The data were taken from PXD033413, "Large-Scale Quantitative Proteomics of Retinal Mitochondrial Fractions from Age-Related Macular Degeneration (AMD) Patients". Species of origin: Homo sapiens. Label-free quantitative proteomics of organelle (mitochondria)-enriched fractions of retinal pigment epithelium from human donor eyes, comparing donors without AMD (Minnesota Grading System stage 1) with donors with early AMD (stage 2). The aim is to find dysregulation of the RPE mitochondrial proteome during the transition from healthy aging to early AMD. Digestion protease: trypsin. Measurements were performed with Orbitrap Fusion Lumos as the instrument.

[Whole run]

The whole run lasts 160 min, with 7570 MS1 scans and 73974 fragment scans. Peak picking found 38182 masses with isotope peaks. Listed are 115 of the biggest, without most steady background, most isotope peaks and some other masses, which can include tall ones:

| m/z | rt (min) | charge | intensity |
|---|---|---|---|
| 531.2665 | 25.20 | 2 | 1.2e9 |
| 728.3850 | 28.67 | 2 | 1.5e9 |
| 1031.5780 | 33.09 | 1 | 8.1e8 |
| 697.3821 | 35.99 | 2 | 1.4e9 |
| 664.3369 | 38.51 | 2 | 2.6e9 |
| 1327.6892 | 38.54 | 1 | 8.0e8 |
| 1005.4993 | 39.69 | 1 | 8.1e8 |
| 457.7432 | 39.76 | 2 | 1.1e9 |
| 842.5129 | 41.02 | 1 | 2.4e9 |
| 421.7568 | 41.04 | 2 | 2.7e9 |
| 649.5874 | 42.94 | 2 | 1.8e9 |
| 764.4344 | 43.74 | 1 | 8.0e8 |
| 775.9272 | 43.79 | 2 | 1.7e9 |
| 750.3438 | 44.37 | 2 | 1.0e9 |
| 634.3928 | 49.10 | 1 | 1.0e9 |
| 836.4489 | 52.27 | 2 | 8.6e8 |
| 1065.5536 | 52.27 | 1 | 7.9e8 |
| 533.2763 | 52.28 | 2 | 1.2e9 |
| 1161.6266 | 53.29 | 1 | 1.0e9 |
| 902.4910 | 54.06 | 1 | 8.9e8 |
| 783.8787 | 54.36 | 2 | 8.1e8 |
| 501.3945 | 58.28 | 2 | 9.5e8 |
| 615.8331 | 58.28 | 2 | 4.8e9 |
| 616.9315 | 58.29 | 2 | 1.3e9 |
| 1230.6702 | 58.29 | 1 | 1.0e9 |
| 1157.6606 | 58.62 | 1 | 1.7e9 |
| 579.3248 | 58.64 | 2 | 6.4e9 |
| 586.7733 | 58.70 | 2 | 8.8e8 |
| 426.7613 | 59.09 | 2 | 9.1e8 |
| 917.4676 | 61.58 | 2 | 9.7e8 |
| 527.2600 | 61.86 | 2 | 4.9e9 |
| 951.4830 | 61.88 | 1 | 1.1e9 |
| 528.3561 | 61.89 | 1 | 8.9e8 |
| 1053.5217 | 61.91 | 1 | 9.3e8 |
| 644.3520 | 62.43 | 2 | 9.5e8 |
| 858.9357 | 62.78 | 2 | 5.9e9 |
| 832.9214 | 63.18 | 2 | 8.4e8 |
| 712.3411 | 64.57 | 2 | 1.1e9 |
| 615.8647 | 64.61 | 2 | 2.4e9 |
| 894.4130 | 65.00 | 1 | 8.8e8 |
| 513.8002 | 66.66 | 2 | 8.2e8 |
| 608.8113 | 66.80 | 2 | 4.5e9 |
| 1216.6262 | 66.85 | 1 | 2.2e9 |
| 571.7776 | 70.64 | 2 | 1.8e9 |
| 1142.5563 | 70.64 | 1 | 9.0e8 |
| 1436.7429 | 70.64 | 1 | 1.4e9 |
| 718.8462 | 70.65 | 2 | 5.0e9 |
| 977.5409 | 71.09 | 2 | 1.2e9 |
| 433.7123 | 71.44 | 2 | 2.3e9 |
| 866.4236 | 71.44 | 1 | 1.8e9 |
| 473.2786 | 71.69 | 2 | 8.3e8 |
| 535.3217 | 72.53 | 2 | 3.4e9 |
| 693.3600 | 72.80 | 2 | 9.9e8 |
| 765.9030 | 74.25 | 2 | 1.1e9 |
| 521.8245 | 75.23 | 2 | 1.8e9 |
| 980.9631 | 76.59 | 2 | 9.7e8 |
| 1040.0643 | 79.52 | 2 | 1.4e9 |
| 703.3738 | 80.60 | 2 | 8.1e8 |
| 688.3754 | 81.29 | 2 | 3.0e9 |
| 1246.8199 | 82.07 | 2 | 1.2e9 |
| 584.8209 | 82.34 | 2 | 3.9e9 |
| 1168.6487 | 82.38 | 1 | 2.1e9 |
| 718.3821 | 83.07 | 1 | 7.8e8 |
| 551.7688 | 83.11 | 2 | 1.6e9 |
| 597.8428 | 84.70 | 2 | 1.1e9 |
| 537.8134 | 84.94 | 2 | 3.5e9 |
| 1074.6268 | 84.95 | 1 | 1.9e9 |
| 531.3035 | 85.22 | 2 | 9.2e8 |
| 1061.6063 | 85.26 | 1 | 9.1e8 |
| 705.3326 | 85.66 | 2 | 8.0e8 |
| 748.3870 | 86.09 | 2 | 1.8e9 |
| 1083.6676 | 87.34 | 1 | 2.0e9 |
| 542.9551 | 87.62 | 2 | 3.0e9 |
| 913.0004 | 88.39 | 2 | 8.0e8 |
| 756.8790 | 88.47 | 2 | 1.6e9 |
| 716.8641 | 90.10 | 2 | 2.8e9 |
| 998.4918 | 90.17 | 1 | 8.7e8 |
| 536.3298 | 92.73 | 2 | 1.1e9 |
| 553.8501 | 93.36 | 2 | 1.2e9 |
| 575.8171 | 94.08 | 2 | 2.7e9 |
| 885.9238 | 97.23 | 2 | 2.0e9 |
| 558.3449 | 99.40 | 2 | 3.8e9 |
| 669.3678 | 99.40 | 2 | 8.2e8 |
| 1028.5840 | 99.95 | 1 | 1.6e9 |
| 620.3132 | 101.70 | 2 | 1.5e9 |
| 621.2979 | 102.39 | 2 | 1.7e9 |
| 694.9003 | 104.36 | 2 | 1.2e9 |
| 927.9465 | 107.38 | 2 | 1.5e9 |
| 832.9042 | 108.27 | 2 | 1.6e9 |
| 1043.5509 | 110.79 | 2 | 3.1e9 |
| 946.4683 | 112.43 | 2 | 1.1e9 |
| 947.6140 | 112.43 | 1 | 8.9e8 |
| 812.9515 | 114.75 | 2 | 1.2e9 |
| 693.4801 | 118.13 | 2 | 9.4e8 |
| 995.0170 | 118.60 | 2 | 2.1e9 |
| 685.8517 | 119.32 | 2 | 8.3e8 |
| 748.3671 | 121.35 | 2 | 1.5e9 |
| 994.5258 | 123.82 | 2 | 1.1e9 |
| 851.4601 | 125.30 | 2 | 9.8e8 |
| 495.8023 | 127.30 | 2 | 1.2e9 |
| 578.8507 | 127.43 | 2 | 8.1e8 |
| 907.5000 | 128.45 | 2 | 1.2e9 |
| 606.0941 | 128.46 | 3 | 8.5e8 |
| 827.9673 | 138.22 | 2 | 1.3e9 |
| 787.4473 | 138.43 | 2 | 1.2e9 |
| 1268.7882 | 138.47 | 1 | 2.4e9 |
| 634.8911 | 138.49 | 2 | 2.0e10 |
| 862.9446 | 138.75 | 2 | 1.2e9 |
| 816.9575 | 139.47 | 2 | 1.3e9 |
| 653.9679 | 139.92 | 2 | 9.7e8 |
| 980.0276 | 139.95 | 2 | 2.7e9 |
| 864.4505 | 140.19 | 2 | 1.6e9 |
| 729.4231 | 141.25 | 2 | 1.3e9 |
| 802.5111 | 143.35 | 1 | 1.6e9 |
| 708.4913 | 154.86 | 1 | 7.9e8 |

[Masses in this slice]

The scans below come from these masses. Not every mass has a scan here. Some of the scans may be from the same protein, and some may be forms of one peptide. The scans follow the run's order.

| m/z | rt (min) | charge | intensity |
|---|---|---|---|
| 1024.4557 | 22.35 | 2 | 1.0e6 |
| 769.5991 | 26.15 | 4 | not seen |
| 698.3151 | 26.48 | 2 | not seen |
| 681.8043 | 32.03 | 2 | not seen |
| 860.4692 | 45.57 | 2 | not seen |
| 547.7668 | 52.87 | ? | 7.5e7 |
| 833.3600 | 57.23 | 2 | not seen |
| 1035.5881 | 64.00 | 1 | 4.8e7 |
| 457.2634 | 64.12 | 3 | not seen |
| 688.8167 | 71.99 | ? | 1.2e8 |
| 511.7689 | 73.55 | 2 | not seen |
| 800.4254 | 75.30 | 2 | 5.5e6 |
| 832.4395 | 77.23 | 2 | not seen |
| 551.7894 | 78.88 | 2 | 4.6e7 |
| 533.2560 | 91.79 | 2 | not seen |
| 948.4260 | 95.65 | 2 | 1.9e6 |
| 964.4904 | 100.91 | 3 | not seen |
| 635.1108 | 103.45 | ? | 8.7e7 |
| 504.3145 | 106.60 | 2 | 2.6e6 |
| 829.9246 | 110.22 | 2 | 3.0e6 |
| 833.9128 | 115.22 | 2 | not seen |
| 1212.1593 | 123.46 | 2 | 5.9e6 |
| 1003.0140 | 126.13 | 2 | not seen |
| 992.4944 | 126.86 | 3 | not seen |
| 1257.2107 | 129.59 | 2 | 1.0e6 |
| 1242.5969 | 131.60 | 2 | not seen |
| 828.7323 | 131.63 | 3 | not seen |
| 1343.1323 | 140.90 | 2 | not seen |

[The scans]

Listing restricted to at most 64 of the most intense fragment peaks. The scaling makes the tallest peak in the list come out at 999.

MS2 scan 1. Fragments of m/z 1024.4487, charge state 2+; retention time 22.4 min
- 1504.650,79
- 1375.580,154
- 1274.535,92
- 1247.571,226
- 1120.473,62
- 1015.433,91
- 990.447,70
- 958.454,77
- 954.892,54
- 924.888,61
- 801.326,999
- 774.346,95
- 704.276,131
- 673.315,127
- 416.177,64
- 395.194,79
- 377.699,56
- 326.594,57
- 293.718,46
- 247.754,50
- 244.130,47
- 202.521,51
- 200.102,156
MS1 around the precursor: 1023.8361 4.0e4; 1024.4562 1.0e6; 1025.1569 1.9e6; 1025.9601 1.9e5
Interpreted peaks: 704.28 y7, 801.33 y8, 1274.54 y12, 1375.58 y13, 1504.65 y14, 924.89 y17^2+, 200.10 b2, 416.18 b4, 673.32 b6, 990.45 b9, 1247.57 b11, 1015.43 precursor-H2O^2+, 244.13 int DK, 395.19 int PPAE
Ranked matches:
#1 AQTDKETSEEKPPAEGSED	probable, 90%

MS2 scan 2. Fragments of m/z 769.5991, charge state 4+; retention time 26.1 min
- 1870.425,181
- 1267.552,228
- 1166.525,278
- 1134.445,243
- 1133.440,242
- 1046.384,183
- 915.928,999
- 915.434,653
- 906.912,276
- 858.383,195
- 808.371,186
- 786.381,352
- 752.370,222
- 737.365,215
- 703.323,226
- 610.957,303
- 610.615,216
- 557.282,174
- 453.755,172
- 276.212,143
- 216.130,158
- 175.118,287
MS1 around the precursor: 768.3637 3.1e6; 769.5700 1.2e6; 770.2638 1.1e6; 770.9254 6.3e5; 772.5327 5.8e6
Interpreted peaks: 175.12 y1, 557.28 y5, 786.38 y7, 1166.53 y10, 915.43 y16^2+, 610.62 y16^3+, 1133.44 b10, 858.38 y15-NH3^2+, 906.91 y16-NH3^2+, 915.93 y16^2+ M+1, 1134.45 b10 M+1
Ranked matches:
#1 SKEEPC[Carbamidomethyl]EEGSLPQSLHTHQDTQGTSHR	uncertain, 60%

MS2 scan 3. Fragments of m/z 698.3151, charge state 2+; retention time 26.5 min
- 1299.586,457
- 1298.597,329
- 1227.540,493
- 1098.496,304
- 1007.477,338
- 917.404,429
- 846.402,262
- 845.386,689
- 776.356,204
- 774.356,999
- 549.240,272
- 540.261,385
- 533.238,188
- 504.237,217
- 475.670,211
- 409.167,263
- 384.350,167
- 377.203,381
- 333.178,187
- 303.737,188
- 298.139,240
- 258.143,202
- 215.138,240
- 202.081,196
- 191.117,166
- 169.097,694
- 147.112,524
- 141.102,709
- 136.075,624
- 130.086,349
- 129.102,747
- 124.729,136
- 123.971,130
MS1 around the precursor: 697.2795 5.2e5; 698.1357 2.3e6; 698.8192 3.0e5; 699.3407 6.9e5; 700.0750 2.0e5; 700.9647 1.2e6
Interpreted peaks: 147.11 y1, 377.20 y3, 540.26 y4, 1098.50 y9, 1227.54 y10, 169.10 b2, 298.14 b3, 129.10 y1-H2O, 130.09 y1-NH3, 258.14 y2-H2O, 409.17 b4-H2O, 141.10 a2, 136.08 Y immonium
Ranked matches:
#1 PAEEDTNVYTEK	secure, 99%

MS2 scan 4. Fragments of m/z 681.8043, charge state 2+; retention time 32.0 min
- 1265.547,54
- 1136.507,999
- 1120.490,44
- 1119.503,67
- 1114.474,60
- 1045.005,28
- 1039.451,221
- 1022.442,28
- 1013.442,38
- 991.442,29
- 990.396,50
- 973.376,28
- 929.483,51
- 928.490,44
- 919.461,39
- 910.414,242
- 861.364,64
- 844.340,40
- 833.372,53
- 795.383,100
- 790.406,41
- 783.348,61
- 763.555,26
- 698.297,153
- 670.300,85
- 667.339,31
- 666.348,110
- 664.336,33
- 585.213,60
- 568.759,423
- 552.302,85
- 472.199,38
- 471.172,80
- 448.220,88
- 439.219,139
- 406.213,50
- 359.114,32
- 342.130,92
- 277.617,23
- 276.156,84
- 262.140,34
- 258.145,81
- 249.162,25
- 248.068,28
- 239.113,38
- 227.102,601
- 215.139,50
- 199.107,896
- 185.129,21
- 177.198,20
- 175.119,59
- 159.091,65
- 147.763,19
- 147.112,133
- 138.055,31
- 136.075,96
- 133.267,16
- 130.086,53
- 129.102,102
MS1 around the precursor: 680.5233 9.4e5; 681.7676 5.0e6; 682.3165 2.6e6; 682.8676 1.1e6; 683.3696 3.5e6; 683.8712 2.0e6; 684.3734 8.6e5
Interpreted peaks: 147.11 y1, 276.16 y2, 439.22 y3, 552.30 y4, 666.35 y5, 795.38 y6, 910.41 y7, 1039.45 y8, 1136.51 y9, 568.76 y9^2+, 1265.55 y10, 227.10 b2, 129.10 y1-H2O, 130.09 y1-NH3, 258.15 y2-H2O, 1022.44 y8-NH3, 199.11 a2, 342.13 int PED, 471.17 int EPED, 585.21 int PEDEN, 698.30 int PEDENL, 136.08 Y immonium
Ranked matches:
#1 PEPEDENLYEK	secure, 99%

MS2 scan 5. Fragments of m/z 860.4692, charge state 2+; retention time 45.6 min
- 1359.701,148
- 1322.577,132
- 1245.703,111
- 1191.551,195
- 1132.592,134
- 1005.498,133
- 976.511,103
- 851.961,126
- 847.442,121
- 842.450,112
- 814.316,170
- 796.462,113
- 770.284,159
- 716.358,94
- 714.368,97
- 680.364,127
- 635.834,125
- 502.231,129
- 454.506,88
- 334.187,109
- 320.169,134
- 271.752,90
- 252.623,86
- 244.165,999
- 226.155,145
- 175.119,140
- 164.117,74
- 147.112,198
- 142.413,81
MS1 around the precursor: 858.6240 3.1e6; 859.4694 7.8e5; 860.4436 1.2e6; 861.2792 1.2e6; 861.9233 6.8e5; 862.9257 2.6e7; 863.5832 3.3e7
Interpreted peaks: 147.11 y1, 244.17 y2, 1245.70 y13, 847.44 b8, 226.16 y2-H2O, 320.17 b3-H2O, 1359.70 b14-H2O, 851.96 precursor-NH3^2+
Ranked matches:
#1 LSHHTSALSVVSSAVPK	probable, 90%

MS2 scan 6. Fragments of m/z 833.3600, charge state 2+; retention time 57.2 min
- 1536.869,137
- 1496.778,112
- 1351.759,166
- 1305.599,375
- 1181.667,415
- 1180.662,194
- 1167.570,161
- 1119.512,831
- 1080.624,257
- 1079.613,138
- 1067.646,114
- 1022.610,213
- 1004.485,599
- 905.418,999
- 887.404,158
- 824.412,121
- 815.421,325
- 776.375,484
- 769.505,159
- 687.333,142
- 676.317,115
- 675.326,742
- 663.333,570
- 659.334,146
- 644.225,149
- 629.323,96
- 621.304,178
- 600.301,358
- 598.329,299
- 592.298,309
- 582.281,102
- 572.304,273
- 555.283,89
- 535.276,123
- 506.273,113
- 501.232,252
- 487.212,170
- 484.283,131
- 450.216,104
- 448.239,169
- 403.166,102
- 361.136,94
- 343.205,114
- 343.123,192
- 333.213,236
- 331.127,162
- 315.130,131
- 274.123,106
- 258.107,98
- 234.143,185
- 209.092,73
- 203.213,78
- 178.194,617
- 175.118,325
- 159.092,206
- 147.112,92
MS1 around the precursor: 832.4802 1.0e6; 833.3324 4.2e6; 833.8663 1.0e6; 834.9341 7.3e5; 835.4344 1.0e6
Interpreted peaks: 175.12 y1, 450.22 y4, 675.33 y6, 776.38 y7, 905.42 y8, 1004.49 y9, 1119.51 y10, 1305.60 y11, 361.14 b4, 887.40 y8-H2O, 343.12 b4-H2O, 159.09 W immonium
Ranked matches:
#1 SDGTWDVETPQGSMR	secure, 99%

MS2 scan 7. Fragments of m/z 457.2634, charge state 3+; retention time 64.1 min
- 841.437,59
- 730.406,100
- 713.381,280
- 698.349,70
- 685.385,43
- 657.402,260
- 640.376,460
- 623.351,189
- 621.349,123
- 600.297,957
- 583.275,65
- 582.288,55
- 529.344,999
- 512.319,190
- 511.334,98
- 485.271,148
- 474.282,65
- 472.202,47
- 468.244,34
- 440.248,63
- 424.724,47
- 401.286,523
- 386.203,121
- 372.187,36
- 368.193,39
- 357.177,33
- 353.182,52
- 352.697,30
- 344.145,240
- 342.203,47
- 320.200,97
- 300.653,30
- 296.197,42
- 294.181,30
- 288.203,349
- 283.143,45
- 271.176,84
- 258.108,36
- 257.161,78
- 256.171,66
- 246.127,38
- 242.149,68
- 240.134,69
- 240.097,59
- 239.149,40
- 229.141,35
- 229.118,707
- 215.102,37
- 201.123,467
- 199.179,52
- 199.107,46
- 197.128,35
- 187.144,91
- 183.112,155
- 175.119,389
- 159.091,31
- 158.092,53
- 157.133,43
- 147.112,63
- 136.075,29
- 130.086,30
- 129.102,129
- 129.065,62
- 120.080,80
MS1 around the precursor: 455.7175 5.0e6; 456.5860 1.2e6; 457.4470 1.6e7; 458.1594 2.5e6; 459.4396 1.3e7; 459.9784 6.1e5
Interpreted peaks: 175.12 y1, 288.20 y2, 401.29 y3, 529.34 y4, 657.40 y5, 621.35 y10^2+, 257.16 b2, 386.20 b3, 485.27 b4, 600.30 b5, 300.65 b5^2+, 713.38 b6, 841.44 b7, 158.09 y1-NH3, 271.18 y2-NH3, 511.33 y4-H2O, 512.32 y4-NH3, 640.38 y5-NH3, 239.15 b2-H2O, 240.13 b2-NH3, 120.08 b2-H2O^2+, 368.19 b3-H2O, 468.24 b4-NH3, 582.29 b5-H2O, 583.28 b5-NH3, 685.39 a6, 201.12 int EV-CO, 215.10 int VD, 229.12 int EV, 240.10 int QE-H2O, 242.15 int LQ, 258.11 int QE, 344.15 int EVD, 357.18 int QEV, 472.20 int QEVD
Ranked matches:
#1 KQEVDLQQLIR	secure, 99%

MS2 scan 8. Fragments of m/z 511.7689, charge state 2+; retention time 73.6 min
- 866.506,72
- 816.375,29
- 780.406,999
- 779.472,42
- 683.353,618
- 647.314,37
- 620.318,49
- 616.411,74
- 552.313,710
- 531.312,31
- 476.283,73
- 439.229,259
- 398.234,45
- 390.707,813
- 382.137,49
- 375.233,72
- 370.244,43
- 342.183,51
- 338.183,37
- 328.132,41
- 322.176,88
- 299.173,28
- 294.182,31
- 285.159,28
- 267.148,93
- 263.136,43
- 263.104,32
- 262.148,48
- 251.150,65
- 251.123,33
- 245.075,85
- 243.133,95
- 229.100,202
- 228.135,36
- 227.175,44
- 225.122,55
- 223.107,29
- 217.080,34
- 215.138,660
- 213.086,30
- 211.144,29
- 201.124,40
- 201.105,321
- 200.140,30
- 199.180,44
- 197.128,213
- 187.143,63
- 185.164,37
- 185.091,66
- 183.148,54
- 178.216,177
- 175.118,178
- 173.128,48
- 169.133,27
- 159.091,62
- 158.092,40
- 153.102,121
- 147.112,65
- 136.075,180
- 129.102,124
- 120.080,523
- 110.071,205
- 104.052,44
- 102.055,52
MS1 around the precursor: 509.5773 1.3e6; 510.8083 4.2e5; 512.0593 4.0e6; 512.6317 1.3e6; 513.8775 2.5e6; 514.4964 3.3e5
Interpreted peaks: 175.12 y1, 338.18 y2, 439.23 y3, 552.31 y4, 683.35 y5, 342.18 y5^2+, 780.41 y6, 390.71 y6^2+, 243.13 b2, 158.09 y1-NH3, 225.12 b2-H2O, 322.18 b3-H2O, 102.06 a1, 215.14 a2, 183.15 int LP-CO, 201.11 int PM-CO, 211.14 int LP, 229.10 int PM, 104.05 M immonium, 136.08 Y immonium
Ranked matches:
#1 ELPMLTYR	secure, 99%

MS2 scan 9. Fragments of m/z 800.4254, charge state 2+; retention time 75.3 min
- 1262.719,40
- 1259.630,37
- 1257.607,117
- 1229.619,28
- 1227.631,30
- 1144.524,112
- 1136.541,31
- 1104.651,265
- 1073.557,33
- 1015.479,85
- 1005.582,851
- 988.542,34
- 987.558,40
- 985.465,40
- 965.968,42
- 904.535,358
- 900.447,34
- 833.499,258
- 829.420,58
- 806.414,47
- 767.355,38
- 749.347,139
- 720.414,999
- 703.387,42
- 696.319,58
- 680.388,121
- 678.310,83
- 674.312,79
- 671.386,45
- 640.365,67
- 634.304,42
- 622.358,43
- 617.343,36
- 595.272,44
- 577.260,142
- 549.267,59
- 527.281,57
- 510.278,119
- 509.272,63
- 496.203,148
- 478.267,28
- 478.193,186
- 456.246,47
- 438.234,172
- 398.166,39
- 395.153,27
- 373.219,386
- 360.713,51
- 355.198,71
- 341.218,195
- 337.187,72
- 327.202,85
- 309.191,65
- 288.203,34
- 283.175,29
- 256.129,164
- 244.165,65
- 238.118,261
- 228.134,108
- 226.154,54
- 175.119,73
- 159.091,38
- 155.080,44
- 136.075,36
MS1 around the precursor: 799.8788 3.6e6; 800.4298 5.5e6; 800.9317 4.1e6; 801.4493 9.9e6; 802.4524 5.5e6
Interpreted peaks: 175.12 y1, 373.22 y3, 510.28 y4, 720.41 y6, 833.50 y7, 904.54 y8, 1005.58 y9, 1104.65 y10, 1262.72 y12, 680.39 y13^2+, 395.15 b4, 496.20 b5, 595.27 b6, 696.32 b7, 767.36 b8, 1227.63 b12, 703.39 y6-NH3, 671.39 y13-H2O^2+, 478.19 b5-H2O, 577.26 b6-H2O, 678.31 b7-H2O, 749.35 b8-H2O, 1073.56 b11-NH3, 155.08 int PG, 238.12 int PGT-H2O, 256.13 int PGT, 355.20 int PGTV, 456.25 int PGTVT, 527.28 int PGTVTA
Ranked matches:
#1 [Gln->pyro-Glu]-QEPGTVTALPLHPTR	secure, 99%
Probably mixed in: FRLEAPDADELPKGEFDPGQDTYQHPPK (4+, m/z 800.13): 244.17 y2, 341.22 y3, 617.34 b5, 829.42 b7, 1015.48 b9, 1144.52 b10, 1257.61 b11

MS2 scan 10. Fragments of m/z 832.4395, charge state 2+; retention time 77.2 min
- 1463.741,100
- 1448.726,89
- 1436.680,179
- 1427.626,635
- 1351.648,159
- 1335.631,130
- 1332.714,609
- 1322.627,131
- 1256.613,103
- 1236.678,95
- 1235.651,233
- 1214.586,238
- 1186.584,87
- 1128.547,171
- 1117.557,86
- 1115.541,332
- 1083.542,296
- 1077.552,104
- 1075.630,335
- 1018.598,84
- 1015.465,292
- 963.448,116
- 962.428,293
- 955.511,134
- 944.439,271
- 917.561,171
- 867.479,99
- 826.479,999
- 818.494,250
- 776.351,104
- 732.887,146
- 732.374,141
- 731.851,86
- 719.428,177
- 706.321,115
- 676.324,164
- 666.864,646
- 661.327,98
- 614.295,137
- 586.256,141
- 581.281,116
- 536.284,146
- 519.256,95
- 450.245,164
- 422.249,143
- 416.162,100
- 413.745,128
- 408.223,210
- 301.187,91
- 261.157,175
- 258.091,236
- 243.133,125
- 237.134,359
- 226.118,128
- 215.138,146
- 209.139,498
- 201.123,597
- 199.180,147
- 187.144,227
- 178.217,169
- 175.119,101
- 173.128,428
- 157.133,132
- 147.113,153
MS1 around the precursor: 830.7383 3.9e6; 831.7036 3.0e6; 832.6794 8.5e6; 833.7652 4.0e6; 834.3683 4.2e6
Interpreted peaks: 147.11 y1, 719.43 y7, 818.49 y8, 917.56 y9, 1018.60 y10, 1075.63 y11, 1235.65 y12, 1332.71 y13, 666.86 y13^2+, 1463.74 y14, 732.37 y14^2+, 201.12 b2, 173.13 a2, 614.30 int PC[Carbamidomethyl]GTVV
Ranked matches:
#1 TVMPC[Carbamidomethyl]GTVVTTVTAVK	secure, 99%

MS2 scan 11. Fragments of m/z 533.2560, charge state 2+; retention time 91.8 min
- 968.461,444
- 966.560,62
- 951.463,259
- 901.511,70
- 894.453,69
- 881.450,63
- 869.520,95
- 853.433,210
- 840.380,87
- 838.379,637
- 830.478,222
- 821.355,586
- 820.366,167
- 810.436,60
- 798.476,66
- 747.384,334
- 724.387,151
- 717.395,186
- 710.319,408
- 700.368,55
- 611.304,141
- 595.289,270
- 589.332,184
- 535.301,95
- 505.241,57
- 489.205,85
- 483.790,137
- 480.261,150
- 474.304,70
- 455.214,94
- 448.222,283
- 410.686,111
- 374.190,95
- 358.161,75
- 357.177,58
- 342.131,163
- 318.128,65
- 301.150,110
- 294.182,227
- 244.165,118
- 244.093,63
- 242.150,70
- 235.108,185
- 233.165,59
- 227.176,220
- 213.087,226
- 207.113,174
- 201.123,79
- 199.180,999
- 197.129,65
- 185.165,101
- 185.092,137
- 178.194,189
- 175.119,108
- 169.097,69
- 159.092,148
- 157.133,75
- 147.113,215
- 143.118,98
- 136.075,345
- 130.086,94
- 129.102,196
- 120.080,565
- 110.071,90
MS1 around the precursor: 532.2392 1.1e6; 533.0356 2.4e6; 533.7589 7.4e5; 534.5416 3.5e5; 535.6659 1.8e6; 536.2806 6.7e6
Interpreted peaks: 147.11 y1, 294.18 y2, 480.26 y3, 611.30 y4, 724.39 y5, 853.43 y6, 968.46 y7, 213.09 b2, 342.13 b3, 455.21 b4, 129.10 y1-H2O, 130.09 y1-NH3, 185.09 a2, 358.16 int DEI, 489.21 int DEIM, 120.08 F immonium, 159.09 W immonium
Ranked matches:
#1 PDEIMWFK	secure, 99%

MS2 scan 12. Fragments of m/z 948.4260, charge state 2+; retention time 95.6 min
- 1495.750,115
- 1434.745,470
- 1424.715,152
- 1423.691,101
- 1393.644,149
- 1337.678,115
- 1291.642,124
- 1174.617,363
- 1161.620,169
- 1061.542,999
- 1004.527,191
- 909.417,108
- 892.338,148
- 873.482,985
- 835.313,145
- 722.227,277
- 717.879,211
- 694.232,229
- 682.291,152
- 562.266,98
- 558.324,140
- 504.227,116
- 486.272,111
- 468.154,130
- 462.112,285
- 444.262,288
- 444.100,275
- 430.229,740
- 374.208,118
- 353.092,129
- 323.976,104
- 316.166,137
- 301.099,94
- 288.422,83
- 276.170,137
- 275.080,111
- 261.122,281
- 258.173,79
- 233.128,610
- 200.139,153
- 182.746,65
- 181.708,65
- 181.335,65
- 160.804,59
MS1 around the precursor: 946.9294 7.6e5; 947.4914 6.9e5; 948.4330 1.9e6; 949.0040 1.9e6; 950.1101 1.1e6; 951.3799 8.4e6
Interpreted peaks: 430.23 y4, 558.32 y5, 873.48 y8, 1004.53 y9, 1061.54 y10, 1174.62 y11, 1337.68 y12, 1434.75 y13, 717.88 y13^2+, 462.11 b4, 722.23 b6, 835.31 b7, 892.34 b8, 444.10 b4-H2O, 694.23 a6, 233.13 int PY-CO, 261.12 int PY, 276.17 int FK, 316.17 int PAF, 374.21 int PYL, 444.26 int PAFK, 562.27 int PYLGM
Ranked matches:
#1 C[Pyro-carbamidomethyl]ASC[Carbamidomethyl]PYLGMPAFKPGEK	favoured, 70%

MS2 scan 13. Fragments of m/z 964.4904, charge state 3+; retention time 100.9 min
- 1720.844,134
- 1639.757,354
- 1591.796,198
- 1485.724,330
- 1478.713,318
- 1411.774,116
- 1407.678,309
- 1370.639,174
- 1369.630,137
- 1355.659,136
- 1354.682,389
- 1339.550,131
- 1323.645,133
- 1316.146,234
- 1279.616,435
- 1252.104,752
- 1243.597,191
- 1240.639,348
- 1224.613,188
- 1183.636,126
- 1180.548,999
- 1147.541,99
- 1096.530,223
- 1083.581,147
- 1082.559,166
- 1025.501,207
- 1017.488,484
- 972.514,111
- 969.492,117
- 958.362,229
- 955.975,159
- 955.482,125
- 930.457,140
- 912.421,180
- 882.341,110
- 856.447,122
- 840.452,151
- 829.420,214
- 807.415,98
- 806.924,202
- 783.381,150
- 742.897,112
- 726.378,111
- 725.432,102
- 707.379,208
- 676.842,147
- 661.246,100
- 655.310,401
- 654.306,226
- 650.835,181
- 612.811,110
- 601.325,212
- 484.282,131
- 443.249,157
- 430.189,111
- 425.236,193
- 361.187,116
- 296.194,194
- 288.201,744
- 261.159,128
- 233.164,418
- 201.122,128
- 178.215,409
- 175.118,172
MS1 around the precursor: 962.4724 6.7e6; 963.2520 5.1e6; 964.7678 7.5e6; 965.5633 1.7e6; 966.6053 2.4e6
Interpreted peaks: 175.12 y1, 288.20 y2, 601.33 y5, 829.42 y7, 930.46 y8, 1017.49 y9, 1180.55 y10, 1279.62 y11, 1407.68 y12, 1478.71 y13, 1591.80 y14, 1720.84 y15, 1252.10 y22^2+, 1316.15 y23^2+, 261.16 b2, 650.84 b11^2+, 707.38 b12^2+, 742.90 b13^2+, 806.92 b14^2+, 856.45 b15^2+, 1243.60 y22-NH3^2+, 233.16 a2, 201.12 int LS
Ranked matches:
#1 FIKPLSNAYHELAQVYSTNNPSELR	secure, 99%

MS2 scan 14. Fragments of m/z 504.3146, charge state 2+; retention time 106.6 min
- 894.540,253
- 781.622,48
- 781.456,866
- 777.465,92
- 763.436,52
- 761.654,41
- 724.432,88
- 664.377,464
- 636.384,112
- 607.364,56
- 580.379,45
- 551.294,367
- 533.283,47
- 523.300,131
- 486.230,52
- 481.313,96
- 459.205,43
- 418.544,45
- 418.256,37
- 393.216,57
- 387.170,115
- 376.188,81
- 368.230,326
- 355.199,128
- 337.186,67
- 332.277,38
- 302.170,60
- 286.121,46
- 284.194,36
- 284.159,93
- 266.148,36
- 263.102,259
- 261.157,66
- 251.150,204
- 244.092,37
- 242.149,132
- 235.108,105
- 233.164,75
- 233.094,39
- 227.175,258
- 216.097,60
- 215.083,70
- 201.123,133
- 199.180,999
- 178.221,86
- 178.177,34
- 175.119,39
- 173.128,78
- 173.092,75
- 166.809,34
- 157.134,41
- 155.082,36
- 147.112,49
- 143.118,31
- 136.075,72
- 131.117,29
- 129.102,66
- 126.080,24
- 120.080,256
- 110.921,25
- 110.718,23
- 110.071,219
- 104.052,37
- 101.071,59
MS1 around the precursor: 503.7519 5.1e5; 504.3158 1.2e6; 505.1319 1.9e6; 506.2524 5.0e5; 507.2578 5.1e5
Interpreted peaks: 368.23 y3, 481.31 y4, 580.38 y5, 724.43 y7, 781.46 y8, 894.54 y9, 227.18 b2, 284.19 b3, 777.47 b8, 199.18 a2, 251.15 int LH, 110.07 H immonium
Ranked matches:
#1 ILGGSVLHLV	secure, 99%

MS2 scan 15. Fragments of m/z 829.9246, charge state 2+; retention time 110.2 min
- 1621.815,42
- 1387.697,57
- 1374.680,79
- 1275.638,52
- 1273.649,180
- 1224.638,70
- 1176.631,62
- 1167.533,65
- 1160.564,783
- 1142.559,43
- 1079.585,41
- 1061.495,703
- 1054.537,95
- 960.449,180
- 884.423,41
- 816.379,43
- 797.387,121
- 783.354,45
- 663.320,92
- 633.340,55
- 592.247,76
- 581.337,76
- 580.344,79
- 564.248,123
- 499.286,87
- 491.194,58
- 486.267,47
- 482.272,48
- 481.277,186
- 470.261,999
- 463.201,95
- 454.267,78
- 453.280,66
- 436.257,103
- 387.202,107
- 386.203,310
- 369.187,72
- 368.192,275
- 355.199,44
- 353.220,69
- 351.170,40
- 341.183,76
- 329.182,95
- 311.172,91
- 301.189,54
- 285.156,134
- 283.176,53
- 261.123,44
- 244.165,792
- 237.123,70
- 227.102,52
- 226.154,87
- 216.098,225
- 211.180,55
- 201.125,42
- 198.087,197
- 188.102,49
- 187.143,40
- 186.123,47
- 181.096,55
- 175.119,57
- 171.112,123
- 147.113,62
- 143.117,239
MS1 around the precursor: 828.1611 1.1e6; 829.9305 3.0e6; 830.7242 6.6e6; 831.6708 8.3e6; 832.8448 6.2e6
Interpreted peaks: 147.11 y1, 244.17 y2, 470.26 y4, 797.39 y7, 960.45 y8, 1061.50 y9, 1160.56 y10, 1273.65 y11, 171.11 b2, 285.16 b3, 386.20 b4, 499.29 b5, 226.15 y2-H2O, 355.20 y3-H2O, 1142.56 y10-H2O, 368.19 b4-H2O, 481.28 b5-H2O, 580.34 b6-H2O, 143.12 a2, 188.10 int NT-CO, 198.09 int NT-H2O, 201.13 int VT, 216.10 int NT, 227.10 int PE, 311.17 int INT-H2O, 329.18 int INT, 491.19 int YD[Dehydrated]MV
Ranked matches:
#1 GINTLVTYD[Dehydrated]MVPEPK	probable, 85%

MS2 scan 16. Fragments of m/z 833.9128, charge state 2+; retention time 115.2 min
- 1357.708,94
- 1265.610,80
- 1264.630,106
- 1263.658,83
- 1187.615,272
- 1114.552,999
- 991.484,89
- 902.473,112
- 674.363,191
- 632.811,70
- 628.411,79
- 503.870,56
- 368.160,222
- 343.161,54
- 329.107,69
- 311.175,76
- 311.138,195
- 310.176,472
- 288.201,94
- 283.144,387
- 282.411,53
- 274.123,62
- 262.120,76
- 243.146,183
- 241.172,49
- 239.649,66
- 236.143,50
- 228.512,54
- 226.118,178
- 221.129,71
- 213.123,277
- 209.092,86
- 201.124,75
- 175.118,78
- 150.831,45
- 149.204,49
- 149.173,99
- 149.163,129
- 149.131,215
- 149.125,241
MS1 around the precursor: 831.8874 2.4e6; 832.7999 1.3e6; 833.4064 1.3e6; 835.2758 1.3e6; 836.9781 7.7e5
Interpreted peaks: 175.12 y1, 288.20 y2, 674.36 y5, 902.47 y7, 1114.55 y9, 311.14 b2, 283.14 a2
Ranked matches:
#1 YFNKPDIDAWELR	secure, 99%

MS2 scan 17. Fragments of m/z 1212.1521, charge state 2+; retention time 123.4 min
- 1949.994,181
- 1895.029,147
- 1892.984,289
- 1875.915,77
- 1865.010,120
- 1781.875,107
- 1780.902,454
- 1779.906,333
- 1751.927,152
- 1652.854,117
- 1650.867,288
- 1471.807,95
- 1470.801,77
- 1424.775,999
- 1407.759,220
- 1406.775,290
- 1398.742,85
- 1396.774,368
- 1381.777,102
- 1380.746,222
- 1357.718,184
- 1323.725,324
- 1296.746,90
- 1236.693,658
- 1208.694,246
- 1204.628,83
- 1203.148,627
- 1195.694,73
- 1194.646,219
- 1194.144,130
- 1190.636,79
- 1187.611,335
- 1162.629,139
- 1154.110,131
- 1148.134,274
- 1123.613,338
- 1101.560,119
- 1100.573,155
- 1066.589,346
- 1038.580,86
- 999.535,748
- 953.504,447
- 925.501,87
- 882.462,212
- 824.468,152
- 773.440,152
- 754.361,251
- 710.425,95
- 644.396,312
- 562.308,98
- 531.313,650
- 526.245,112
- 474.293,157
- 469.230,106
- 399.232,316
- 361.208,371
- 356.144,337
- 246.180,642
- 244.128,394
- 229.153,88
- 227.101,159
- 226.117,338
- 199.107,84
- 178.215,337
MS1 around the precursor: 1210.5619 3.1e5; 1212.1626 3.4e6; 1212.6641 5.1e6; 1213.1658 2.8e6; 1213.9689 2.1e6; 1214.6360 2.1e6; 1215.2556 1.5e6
Interpreted peaks: 246.18 y2, 361.21 y3, 474.29 y4, 531.31 y5, 644.40 y6, 773.44 y7, 999.54 y9, 1100.57 y10, 1187.61 y11, 1357.72 y13, 1470.80 y14, 399.23 b3, 710.43 b6, 824.47 b7, 953.50 b8, 1066.59 b9, 1123.61 b10, 1236.69 b11, 1323.73 b12, 1424.78 b13, 1650.87 b15, 1779.91 b16, 1892.98 b17, 229.15 y2-NH3, 1406.78 b13-H2O, 1407.76 b13-NH3, 1208.69 a11, 1396.77 a13, 1865.01 a17, 1203.15 precursor-H2O^2+, 199.11 int PT, 227.10 int PE, 244.13 int DK, 356.14 int PEE, 469.23 int PEEL, 1471.81 y14 M+1, 1780.90 b16 M+1
Ranked matches:
#1 ELRPTLNELGISTPEELGLDKV	secure, 99%

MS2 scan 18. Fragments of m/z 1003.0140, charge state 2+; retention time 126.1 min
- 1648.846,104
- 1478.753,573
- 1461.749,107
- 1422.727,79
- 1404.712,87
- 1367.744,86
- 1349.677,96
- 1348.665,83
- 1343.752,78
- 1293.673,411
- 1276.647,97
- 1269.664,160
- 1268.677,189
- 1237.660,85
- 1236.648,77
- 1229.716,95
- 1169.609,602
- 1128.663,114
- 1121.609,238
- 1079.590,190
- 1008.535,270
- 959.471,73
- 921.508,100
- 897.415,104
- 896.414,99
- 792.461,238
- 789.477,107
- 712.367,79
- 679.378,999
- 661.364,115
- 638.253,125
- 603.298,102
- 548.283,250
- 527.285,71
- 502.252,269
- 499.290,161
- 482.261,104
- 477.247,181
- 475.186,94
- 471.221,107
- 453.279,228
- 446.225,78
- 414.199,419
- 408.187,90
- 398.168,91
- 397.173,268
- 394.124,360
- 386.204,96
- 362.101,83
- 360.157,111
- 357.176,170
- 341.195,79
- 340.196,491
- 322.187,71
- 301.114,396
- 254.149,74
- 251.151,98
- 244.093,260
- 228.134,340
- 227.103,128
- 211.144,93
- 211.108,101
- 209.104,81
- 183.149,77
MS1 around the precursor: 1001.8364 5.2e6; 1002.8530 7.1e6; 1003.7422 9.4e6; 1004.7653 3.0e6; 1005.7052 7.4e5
Interpreted peaks: 340.20 y3, 453.28 y4, 679.38 y6, 792.46 y7, 921.51 y8, 1008.54 y9, 1121.61 y10, 1236.65 y11, 1293.67 y12, 1478.75 y14, 1648.85 y16, 228.13 b2, 357.18 b3, 414.20 b4, 527.29 b5, 712.37 b7, 322.19 y3-H2O, 661.36 y6-H2O, 1404.71 y13-NH3, 1461.75 y14-NH3, 211.11 b2-NH3, 397.17 b4-NH3, 386.20 a4, 499.29 a5, 183.15 int LP-CO, 209.10 int HA, 211.14 int LP, 227.10 int PE, 244.09 int NE, 251.15 int LH, 301.11 int NEG, 477.25 int PELH, 548.28 int PELHA, 1237.66 y11 M+1
Ranked matches:
#1 INEGIGQGDLSELPELHAL	secure, 99%

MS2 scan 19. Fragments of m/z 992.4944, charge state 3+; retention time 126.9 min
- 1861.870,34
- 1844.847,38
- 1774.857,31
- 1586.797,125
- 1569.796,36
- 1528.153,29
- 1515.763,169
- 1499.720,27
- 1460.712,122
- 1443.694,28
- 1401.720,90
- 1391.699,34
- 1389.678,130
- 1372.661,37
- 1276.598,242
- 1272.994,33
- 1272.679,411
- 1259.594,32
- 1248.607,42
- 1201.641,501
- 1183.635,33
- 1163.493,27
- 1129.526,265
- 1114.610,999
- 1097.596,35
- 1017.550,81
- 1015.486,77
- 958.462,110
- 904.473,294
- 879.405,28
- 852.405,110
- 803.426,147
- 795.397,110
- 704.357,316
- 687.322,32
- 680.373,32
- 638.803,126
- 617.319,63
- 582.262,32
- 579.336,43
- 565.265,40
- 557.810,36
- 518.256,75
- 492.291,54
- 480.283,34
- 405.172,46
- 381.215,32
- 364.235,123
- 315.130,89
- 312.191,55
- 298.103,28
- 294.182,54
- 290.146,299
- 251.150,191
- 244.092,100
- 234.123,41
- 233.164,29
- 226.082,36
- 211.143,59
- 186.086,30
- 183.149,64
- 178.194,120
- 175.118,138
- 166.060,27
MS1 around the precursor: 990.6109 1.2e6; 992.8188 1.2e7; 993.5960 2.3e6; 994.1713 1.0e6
Interpreted peaks: 175.12 y1, 290.15 y2, 405.17 y3, 518.26 y4, 617.32 y5, 704.36 y6, 803.43 y7, 904.47 y8, 1017.55 y9, 1114.61 y10, 557.81 y10^2+, 1201.64 y11, 1272.68 y12, 1401.72 y13, 1515.76 y14, 1586.80 y15, 251.15 b2, 364.24 b3, 492.29 b4, 680.37 b6, 795.40 b7, 958.46 b8, 1015.49 b9, 1129.53 b10, 565.27 b10^2+, 1276.60 b11, 638.80 b11^2+, 1389.68 b12, 1460.71 b13, 852.41 b15^2+, 1861.87 b17, 1183.64 y11-H2O, 1372.66 b12-NH3, 1443.69 b13-NH3, 879.41 b16-NH3^2+, 1844.85 b17-NH3, 1248.61 a11, 183.15 int PL-CO, 186.09 int AN, 211.14 int PL, 226.08 int NE-H2O, 244.09 int NE, 294.18 int PLT-H2O, 312.19 int PLT, 315.13 int ANE
Ranked matches:
#1 LHLQSTDYGNFLANEASPLTVSVIDDR	secure, 99%

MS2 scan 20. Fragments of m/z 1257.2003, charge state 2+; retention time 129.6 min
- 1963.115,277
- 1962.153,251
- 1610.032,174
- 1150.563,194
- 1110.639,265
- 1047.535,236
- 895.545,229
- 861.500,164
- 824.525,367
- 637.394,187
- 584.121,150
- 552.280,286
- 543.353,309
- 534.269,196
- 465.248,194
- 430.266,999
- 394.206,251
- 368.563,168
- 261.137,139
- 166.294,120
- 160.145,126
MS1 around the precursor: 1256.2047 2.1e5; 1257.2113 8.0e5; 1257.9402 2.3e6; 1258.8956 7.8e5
Interpreted peaks: 430.27 y4, 543.35 y5, 824.53 y8, 895.55 y9, 1110.64 y11, 1962.15 y20, 394.21 b5, 465.25 b6, 552.28 b7, 861.50 b10, 1047.54 b12, 534.27 b7-H2O
Ranked matches:
#1 PAGPAASPVLADGLSVSQAPAILPVSK	probable, 90%

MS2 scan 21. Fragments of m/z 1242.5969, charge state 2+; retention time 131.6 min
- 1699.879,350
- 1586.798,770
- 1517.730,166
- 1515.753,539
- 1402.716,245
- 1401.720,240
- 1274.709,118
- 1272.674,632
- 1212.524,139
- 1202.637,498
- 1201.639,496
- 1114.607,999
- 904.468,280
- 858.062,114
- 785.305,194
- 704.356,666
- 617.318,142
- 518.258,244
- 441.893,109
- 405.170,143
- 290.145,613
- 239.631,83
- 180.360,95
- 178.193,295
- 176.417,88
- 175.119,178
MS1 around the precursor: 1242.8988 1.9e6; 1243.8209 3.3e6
Against scan 19, this peptide measures about 491.28 Da lighter. The peaks in common include that scan's y6, y8, y10, y11, y12, y13, y14 and y15. Moved by the same mass: that scan's b11 to 785.31 (b7 here).
Interpreted peaks: 175.12 y1, 290.15 y2, 405.17 y3, 518.26 y4, 617.32 y5, 704.36 y6, 904.47 y8, 1114.61 y10, 1201.64 y11, 1272.67 y12, 1401.72 y13, 1515.75 y14, 1586.80 y15, 1699.88 y16, 785.31 b7, 1212.52 b11, 1202.64 y11 M+1, 1402.72 y13 M+1
Ranked matches:
#1 STDYGNFLANEASPLTVSVIDDR	secure, 99%

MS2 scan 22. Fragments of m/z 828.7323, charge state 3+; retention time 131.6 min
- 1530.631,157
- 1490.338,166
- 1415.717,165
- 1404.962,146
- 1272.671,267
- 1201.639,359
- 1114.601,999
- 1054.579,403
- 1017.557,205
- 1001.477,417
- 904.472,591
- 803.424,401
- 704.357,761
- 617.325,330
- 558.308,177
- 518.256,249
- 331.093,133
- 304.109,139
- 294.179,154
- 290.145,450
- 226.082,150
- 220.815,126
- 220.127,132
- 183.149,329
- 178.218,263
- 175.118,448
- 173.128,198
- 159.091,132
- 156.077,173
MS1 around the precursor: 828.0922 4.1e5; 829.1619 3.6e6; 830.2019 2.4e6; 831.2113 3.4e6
Same neutral mass as scan 21, at another charge and at about the same time. The peaks in common include that scan's y2, y4, y5, y6, y8, y10, y11 and y12.
Interpreted peaks: 175.12 y1, 290.15 y2, 518.26 y4, 617.33 y5, 704.36 y6, 803.42 y7, 904.47 y8, 1017.56 y9, 1114.60 y10, 1201.64 y11, 1272.67 y12, 304.11 b3
Ranked matches:
#1 STDYGNFLANEASPLTVSVIDDR	secure, 99%

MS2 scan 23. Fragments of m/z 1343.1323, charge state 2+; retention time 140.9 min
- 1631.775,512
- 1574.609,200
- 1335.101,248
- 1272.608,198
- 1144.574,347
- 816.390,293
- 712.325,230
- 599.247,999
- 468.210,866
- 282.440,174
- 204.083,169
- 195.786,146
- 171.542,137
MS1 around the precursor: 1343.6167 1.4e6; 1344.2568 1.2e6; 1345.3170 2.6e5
Interpreted peaks: 1144.57 y9, 1272.61 y10, 1631.78 y13, 816.39 y13^2+, 468.21 b4, 599.25 b5, 712.33 b6
Ranked matches:
#1 [Glu->pyro-Glu]-EIENMILNDPDFQHEDLNFLTR	uncertain, 40%

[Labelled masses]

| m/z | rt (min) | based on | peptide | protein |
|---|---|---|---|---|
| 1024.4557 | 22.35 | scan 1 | AQTDKETSEEKPPAEGSED | TEX2 |
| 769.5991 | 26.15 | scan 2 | SKEEPC[Carbamidomethyl]EEGSLPQSLHTHQDTQGTSHR (uncertain) | MYRF, if the peptide is right |
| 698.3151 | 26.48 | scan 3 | PAEEDTNVYTEK | SDC2 |
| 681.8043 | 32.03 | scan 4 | PEPEDENLYEK | NDUFB11 |
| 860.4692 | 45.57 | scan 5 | LSHHTSALSVVSSAVPK | PGAP1 |
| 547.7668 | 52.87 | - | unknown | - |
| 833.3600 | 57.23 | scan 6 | SDGTWDVETPQGSMR | DMGDH |
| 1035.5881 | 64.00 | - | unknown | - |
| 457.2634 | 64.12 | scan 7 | KQEVDLQQLIR | GSDME |
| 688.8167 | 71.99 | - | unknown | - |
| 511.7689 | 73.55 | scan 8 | ELPMLTYR | MYRF |
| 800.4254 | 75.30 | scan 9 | [Gln->pyro-Glu]-QEPGTVTALPLHPTR | MYRF |
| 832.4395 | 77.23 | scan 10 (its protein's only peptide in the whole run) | TVMPC[Carbamidomethyl]GTVVTTVTAVK | C2CD2 (rests on one peptide) |
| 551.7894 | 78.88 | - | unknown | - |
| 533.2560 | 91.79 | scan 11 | PDEIMWFK | ACOX1 |
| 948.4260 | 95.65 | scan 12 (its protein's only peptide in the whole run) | C[Pyro-carbamidomethyl]ASC[Carbamidomethyl]PYLGMPAFKPGEK (uncertain) | CIAPIN1, if the peptide is right (rests on one peptide) |
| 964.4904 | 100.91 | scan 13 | FIKPLSNAYHELAQVYSTNNPSELR | COPS3 |
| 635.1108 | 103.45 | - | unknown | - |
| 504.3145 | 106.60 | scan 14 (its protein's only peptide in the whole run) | ILGGSVLHLV | NEDD8 (rests on one peptide) |
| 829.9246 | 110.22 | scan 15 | GINTLVTYD[Dehydrated]MVPEPK | COX5A |
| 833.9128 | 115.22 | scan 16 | YFNKPDIDAWELR | COX5A |
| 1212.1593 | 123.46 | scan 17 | ELRPTLNELGISTPEELGLDKV | COX5A |
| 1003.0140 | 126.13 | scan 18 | INEGIGQGDLSELPELHAL | ACOX1 |
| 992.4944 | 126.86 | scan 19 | LHLQSTDYGNFLANEASPLTVSVIDDR | ATP6V0D1 |
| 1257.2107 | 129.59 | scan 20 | PAGPAASPVLADGLSVSQAPAILPVSK | TEX2 |
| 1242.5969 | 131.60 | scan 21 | STDYGNFLANEASPLTVSVIDDR | ATP6V0D1 |
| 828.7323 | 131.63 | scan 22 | STDYGNFLANEASPLTVSVIDDR | ATP6V0D1 |
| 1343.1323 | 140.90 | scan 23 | [Glu->pyro-Glu]-EIENMILNDPDFQHEDLNFLTR (only a guess) | ACOX1, if the peptide is right |

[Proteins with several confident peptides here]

- Scans 1 and 20: 2 peptides of Testis-expressed protein 2 (TEX2, Q8IWB9). These scans cover residues 85-111 and 649-667 of its 1127 residues.
- Scans 8 and 9: 2 peptides of Myelin regulatory factor (MYRF, Q9Y2G1). These scans cover residues 277-291 and 371-378 of its 1151 residues. Scan 2 may belong here too.
- Scans 11 and 18: 2 peptides of Peroxisomal acyl-coenzyme A oxidase 1 (ACOX1, Q15067). These scans cover residues 82-89 and 355-373 of its 660 residues. Scan 23 may belong here too.
- Scans 15, 16 and 17: 3 peptides of Cytochrome c oxidase subunit 5A, mitochondrial (COX5A, P20674). These scans cover residues 59-71, 73-87 and 129-150 of its 150 residues.
- Scans 19, 21 and 22: 2 peptides of V-type proton ATPase subunit d 1 (ATP6V0D1, P61421). These scans cover residues 47-73 of its 351 residues.